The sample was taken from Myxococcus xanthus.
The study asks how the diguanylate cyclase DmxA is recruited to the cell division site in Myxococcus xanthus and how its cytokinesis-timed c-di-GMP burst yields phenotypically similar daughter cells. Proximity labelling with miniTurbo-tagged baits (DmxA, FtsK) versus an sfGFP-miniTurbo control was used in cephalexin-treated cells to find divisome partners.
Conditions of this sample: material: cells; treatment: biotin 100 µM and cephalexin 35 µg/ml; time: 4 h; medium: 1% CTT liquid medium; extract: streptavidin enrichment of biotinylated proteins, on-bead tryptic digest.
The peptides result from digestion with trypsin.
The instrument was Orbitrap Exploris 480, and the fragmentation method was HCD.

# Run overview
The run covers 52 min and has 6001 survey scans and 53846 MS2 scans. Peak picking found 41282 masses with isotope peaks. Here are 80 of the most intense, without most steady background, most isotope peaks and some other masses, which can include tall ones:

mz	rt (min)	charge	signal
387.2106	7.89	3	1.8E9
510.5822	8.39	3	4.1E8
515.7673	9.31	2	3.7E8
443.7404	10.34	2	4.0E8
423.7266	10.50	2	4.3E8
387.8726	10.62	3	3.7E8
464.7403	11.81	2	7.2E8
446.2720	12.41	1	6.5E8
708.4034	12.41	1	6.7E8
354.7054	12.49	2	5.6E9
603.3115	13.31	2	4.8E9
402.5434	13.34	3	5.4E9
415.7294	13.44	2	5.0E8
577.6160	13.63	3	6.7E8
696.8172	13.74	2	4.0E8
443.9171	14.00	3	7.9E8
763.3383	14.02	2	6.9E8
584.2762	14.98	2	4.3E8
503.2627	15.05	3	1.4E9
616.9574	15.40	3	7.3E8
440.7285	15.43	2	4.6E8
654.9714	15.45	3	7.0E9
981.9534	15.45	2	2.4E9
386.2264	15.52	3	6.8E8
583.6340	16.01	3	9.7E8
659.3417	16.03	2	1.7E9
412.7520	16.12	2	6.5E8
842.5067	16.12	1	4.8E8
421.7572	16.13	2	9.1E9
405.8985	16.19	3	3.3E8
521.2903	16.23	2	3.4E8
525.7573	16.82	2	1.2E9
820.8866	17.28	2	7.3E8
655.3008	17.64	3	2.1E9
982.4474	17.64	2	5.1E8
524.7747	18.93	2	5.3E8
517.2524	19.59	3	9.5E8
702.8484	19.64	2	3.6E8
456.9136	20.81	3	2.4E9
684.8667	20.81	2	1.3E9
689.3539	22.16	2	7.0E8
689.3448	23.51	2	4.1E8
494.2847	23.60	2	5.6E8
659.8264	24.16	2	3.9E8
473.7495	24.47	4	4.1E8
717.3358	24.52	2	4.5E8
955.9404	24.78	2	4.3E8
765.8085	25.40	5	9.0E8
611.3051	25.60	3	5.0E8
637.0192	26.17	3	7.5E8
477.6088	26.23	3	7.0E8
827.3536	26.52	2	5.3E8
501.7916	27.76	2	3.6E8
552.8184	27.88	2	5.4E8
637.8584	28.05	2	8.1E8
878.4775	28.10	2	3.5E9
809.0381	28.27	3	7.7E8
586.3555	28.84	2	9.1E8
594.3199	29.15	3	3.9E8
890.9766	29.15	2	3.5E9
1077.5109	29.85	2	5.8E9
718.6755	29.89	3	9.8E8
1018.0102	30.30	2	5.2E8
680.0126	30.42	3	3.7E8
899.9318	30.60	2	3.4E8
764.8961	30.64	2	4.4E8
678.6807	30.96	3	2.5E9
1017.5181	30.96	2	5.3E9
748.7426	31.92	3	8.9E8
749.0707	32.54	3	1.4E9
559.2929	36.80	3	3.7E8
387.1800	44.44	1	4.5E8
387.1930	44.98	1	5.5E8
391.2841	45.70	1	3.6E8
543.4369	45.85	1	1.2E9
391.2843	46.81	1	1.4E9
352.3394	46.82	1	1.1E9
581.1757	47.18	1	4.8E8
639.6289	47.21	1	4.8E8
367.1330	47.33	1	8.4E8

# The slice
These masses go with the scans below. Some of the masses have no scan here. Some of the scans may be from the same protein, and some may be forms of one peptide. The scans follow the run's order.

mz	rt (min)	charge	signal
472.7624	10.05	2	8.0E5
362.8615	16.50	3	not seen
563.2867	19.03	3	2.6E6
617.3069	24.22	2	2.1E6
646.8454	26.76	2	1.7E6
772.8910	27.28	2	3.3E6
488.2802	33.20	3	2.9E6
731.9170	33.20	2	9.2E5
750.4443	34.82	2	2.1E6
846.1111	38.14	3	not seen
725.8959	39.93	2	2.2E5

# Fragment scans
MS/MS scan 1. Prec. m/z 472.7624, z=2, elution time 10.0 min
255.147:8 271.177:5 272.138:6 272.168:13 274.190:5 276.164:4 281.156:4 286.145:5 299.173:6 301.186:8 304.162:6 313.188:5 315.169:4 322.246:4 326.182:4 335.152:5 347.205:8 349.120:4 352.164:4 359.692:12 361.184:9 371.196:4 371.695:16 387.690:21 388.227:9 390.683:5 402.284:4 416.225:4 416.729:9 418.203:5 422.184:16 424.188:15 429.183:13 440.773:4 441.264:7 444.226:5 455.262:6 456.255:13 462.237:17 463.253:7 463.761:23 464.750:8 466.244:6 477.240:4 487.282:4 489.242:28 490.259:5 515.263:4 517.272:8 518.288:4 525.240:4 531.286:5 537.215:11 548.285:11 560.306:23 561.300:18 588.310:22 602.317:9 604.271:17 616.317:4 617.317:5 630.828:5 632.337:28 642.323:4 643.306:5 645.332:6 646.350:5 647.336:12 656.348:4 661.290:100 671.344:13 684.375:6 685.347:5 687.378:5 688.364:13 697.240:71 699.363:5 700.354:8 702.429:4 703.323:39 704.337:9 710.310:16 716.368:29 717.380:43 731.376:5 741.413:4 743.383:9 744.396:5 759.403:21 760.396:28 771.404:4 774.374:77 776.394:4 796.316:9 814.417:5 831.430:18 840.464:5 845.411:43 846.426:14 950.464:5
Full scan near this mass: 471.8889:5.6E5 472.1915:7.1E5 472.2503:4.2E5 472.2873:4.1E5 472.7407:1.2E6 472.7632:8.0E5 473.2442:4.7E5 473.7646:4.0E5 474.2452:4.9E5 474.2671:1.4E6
Fragment ions: 276.164: y2, 281.156: y5(2+), 313.188: b3, 347.205: y3, 371.695: y7-H2O(2+), 416.225: y8(2+), 444.226: y4-H2O, 462.237: y4, 463.761: precursor-H2O(2+), 561.300: y5, 632.337: y6, 743.383: y7-NH3, 760.396: y7, 814.417: y8-NH3, 831.430: y8
Putative peptide: LAQAVDATR [0.99]

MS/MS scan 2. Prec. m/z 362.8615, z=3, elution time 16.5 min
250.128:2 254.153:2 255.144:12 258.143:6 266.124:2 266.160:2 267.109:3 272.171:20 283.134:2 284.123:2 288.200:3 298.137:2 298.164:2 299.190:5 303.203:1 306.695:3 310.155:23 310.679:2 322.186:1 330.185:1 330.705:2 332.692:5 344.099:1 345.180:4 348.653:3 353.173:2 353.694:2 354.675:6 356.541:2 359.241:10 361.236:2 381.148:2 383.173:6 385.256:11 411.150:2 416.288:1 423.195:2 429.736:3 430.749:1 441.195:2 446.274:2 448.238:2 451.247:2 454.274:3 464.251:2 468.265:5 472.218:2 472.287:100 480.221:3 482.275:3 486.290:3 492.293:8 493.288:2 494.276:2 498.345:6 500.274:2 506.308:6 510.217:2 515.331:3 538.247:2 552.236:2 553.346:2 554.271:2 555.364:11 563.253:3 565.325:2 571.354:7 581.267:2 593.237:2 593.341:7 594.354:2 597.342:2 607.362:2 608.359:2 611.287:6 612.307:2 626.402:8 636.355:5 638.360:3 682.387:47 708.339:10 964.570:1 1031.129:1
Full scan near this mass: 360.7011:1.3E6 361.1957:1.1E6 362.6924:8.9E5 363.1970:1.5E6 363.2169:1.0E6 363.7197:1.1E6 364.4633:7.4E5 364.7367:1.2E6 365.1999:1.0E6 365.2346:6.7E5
Fragment ions: 266.124: b3, 359.241: y3, 381.148: b4, 480.221: b5, 506.308: y4, 563.253: b6-H2O, 581.267: b6, 607.362: y5
Putative peptide: AGHDVTFLAR [0.90]

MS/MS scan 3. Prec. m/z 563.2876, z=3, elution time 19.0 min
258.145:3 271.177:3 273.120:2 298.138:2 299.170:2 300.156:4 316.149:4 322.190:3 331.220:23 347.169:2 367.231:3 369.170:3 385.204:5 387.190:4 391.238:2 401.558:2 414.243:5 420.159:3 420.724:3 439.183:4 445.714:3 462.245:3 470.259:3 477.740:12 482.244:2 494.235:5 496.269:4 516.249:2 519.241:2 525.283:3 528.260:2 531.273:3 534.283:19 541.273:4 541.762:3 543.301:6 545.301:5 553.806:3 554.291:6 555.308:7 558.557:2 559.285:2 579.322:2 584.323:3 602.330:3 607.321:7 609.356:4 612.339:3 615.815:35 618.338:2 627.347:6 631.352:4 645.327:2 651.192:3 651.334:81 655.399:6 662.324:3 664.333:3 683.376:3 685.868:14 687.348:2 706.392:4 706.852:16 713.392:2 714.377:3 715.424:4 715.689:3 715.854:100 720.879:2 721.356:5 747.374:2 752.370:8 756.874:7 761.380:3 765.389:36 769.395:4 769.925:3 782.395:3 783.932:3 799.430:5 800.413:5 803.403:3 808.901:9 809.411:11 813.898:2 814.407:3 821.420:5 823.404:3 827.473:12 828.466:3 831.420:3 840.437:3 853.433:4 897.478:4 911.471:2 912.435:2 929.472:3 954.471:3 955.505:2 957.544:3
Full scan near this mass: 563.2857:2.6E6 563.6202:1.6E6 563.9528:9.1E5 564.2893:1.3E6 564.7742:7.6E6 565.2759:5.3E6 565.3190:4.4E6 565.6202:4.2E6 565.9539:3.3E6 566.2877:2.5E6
Fragment ions: 258.145: b3, 298.138: int(APE), 299.170: int(LNA), 300.156: int(VEA), 316.149: int(SVE), 331.220: y2, 385.204: y6(2+), 387.190: b4, 420.724: y7(2+), 439.183: int(PEPD), 477.740: y8(2+), 534.283: y9(2+), 543.301: y4, 615.815: y10(2+), 651.334: y11(2+), 706.852: y12-H2O(2+), 715.854: y12(2+), 752.370: y6-NH3, 756.874: y13-NH3(2+), 765.389: y13(2+), 769.395: y6, 808.901: y14(2+), 823.404: y7-NH3, 840.437: y7, 954.471: y8
Putative peptide: ASVEAYLNAPEPDRR [0.90]

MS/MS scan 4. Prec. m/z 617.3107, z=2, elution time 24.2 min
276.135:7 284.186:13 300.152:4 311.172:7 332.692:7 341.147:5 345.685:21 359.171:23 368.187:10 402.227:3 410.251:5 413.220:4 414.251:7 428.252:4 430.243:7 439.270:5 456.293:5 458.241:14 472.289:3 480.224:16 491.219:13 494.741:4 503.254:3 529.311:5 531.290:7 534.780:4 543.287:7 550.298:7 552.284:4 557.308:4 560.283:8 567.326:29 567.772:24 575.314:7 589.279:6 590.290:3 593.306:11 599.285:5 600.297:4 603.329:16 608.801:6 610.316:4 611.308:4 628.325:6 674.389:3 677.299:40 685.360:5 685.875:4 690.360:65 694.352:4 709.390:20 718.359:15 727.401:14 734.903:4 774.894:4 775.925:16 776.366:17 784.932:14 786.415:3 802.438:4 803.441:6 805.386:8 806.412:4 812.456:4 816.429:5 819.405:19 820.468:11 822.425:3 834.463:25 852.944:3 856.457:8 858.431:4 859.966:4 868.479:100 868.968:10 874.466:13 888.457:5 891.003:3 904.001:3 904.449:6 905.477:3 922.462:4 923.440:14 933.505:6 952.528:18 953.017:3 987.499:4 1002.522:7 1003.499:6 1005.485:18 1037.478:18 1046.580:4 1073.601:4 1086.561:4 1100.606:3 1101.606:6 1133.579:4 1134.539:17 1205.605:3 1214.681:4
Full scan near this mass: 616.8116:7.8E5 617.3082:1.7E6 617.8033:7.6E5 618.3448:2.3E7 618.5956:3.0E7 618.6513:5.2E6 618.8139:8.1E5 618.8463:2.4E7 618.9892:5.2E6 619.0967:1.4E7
Fragment ions: 311.172: b3, 430.243: a4, 458.241: b4, 491.219: y5, 529.311: a5, 557.308: b5, 567.772: y10(2+), 608.801: precursor-NH3(2+), 677.299: y6, 776.366: y7, 923.440: y8, 1037.478: y9, 1134.539: y10
Putative peptide: VPNFVWGSDGR [0.90]

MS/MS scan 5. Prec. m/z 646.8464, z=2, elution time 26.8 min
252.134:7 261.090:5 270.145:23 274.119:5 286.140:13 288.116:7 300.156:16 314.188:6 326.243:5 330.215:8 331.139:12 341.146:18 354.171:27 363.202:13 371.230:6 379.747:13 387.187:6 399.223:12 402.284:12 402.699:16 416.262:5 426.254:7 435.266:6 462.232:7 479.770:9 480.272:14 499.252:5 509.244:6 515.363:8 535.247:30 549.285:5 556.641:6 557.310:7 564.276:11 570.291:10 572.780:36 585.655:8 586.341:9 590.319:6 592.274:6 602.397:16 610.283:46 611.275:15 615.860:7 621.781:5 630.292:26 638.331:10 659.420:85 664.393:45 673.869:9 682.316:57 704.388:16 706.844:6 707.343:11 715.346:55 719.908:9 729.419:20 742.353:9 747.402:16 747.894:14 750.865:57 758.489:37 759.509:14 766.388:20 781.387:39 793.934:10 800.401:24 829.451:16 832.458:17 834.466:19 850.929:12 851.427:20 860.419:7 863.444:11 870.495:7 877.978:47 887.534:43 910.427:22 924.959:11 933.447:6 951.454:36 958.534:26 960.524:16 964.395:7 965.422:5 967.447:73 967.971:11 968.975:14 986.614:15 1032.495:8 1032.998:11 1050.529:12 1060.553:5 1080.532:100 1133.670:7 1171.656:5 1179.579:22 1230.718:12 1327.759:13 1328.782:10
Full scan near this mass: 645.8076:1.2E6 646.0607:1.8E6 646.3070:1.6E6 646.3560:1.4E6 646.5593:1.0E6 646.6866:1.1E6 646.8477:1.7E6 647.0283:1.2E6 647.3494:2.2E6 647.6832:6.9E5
Fragment ions: 286.140: int(GEV), 300.156: int(LGE), 326.243: b3, 363.202: y3, 399.223: int(VLGE), 535.247: y5, 638.331: precursor-NH3(2+), 682.316: y6, 781.387: y7, 910.427: y8, 967.447: y9, 1080.532: y10
Putative peptide: IVLGEVFGDTSR [0.99]

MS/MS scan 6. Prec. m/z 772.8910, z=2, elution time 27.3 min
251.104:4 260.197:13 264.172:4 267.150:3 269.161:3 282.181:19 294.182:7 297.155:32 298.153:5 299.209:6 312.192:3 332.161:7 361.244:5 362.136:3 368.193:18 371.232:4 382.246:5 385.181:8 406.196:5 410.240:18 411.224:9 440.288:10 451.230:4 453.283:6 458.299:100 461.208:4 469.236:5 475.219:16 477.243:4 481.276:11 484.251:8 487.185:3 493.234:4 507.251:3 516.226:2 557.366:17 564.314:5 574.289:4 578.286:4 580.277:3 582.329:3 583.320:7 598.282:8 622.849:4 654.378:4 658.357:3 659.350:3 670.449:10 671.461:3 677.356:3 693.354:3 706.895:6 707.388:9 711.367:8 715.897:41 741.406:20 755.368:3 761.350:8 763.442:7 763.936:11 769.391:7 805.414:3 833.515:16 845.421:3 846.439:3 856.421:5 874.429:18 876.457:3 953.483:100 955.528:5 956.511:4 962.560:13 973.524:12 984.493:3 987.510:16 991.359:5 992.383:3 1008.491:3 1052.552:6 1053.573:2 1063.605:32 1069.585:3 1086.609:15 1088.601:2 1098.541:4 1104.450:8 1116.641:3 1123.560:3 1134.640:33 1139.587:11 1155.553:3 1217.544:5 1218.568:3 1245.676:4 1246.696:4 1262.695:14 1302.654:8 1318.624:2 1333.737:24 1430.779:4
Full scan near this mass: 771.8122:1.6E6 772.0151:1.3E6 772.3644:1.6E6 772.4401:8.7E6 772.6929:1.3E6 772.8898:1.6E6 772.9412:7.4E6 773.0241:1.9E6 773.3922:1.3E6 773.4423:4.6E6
Fragment ions: 406.196: b3, 475.219: b4-H2O, 477.243: y8(2+), 493.234: b4, 574.289: b5-H2O, 654.378: y5, 741.406: y6, 856.421: y7, 953.483: y8, 1052.552: y9, 1139.587: y10, 1302.654: y11
Putative peptide: LEYSVPDSPVPWR [0.99]
Probable co-eluting peptide: LPAQATEYIVPTLK (2+), giving 260.197: y2, 282.181: b3, 361.244: y3, 410.240: b4, 458.299: y4, 481.276: b5, 557.366: y5, 582.329: b6, 670.449: y6, 711.367: b7, 833.515: y7, 874.429: b8, 962.560: y8, 987.510: b9, 1063.605: y9, 1134.640: y10, 1262.695: y11, 1333.737: y12

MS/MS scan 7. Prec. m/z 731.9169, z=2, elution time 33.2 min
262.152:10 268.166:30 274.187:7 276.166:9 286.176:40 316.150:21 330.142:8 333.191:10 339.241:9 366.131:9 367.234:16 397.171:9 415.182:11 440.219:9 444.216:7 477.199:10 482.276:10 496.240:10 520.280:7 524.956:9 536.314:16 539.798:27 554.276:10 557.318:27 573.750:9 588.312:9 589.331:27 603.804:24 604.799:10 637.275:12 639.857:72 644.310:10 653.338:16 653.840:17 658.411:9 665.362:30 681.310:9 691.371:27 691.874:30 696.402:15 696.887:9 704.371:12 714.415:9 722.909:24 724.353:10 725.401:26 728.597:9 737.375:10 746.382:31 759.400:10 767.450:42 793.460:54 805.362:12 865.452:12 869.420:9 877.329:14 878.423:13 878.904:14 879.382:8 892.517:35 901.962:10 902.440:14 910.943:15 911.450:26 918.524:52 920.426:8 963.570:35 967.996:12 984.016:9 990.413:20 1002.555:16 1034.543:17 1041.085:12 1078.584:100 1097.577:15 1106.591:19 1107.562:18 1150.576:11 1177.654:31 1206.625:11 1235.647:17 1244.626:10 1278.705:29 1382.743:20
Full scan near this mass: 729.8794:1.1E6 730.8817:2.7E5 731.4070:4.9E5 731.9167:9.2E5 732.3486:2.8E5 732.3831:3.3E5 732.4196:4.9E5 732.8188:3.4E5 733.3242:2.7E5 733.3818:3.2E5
Fragment ions: 268.166: b3-H2O, 276.166: y2, 286.176: b3, 316.150: int(TVD), 367.234: b4-H2O, 482.276: y8(2+), 536.314: y4, 539.798: y9(2+), 589.331: y10(2+), 639.857: y11(2+), 665.362: y5, 696.402: y12(2+), 722.909: precursor-H2O(2+), 793.460: y6, 892.517: y7, 963.570: y8, 1078.584: y9, 1177.654: y10, 1278.705: y11
Putative peptide: ALTVDAVKEFLTR [0.99]

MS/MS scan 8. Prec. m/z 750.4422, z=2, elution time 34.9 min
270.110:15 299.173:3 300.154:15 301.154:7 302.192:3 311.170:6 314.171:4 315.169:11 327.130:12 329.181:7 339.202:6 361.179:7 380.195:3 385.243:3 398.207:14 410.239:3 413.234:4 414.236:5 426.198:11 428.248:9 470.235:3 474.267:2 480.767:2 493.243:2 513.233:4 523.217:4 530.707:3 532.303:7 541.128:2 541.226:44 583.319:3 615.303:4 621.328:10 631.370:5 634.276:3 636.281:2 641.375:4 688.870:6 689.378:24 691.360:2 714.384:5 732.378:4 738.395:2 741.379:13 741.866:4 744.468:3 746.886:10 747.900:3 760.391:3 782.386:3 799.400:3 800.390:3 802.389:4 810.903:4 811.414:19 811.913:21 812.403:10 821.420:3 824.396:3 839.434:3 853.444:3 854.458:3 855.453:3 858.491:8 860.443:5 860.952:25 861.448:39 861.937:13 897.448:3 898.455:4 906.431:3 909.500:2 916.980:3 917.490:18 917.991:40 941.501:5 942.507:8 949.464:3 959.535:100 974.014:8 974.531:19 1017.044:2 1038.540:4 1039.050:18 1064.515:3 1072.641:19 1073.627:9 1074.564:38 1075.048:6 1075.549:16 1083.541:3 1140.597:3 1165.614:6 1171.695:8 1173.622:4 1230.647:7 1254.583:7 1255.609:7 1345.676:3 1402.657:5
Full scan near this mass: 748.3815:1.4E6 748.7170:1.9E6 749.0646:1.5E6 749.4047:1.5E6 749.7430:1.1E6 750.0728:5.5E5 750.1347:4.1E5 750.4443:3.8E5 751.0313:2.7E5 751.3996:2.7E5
Fragment ions: 311.170: b3-H2O, 329.181: b3, 410.239: b4-H2O, 428.248: b4, 532.303: y5, 631.370: y6, 641.375: y12-H2O(2+), 738.395: b7-H2O, 744.468: y7, 858.491: y8, 942.507: y9-NH3, 959.535: y9, 1072.641: y10, 1171.695: y11
Putative peptide: LSQVLTNLVSNAIK [0.99]
Probable co-eluting peptide: SNLVGMGVLPLQFEAGQDAQSLGLTGHEK (4+), giving 470.235: y4, 741.379: y7, 941.501: y9, 1140.597: y11, 1255.609: y12

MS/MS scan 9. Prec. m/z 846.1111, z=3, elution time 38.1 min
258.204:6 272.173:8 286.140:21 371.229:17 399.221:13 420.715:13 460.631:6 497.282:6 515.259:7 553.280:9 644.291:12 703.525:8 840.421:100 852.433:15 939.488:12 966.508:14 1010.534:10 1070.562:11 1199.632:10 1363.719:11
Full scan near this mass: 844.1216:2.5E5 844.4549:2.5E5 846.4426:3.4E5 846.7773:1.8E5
Fragment ions: 272.173: y2, 286.140: b3, 371.229: a4, 399.221: b4, 420.715: y8(2+), 515.259: y5, 553.280: int(PPQMV), 644.291: y6, 840.421: y8, 852.433: b8, 939.488: y9, 1010.534: y10, 1363.719: b13
Putative peptide: LDGIPPQMVLGELYAVPVEGGEPR [0.90]

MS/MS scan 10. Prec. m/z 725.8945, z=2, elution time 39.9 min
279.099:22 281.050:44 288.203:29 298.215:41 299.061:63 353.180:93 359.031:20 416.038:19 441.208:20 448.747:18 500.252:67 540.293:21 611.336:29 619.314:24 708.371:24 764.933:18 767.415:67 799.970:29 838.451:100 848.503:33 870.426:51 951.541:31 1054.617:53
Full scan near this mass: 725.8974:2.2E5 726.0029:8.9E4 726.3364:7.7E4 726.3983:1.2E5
Fragment ions: 288.203: y2, 353.180: b3, 500.252: b4, 540.293: y4, 611.336: y5, 767.415: y7, 838.451: y8, 951.541: y9
Putative peptide: [-17.0265]-QLQFLAGVAHDLR [0.99]

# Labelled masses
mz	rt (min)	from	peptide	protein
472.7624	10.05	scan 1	LAQAVDATR	histidine kinase (Q1CZI5)
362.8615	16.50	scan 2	AGHDVTFLAR	2-dehydropantoate 2-reductase (A0AAE6FZP6)
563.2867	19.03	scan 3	ASVEAYLNAPEPDRR	histidine kinase (Q1CZI5)
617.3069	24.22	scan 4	VPNFVWGSDGR	aglU
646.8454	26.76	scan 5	IVLGEVFGDTSR	2-dehydropantoate 2-reductase (A0AAE6FZP6)
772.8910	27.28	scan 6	LEYSVPDSPVPWR	histidine kinase (Q1CZI5)
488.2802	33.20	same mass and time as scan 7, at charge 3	ALTVDAVKEFLTR	Teichoic acid biosynthesis protein (Q1DCG2)
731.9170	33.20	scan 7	ALTVDAVKEFLTR	Teichoic acid biosynthesis protein (Q1DCG2)
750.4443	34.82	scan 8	LSQVLTNLVSNAIK	histidine kinase (Q1CZI5)
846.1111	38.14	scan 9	LDGIPPQMVLGELYAVPVEGGEPR	aglU
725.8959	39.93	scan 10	[-17.0265]-QLQFLAGVAHDLR	histidine kinase (Q1CZI5)

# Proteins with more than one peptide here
- Scans 1, 3, 6, 8 and 10: 5 peptides of histidine kinase (MXAN_6053, Q1CZI5). These scans cover residues 138-152, 155-163, 265-277, 363-375 and 381-394 of its 485 residues.
- Scans 2 and 5: 2 peptides of 2-dehydropantoate 2-reductase (BHS09_15090, A0AAE6FZP6). These scans cover residues 22-31 and 154-165 of its 318 residues.
- Scans 4 and 9: 2 peptides of Adventurous gliding motility protein U (aglU, Q84F97). These scans cover residues 92-115 and 382-392 of its 547 residues.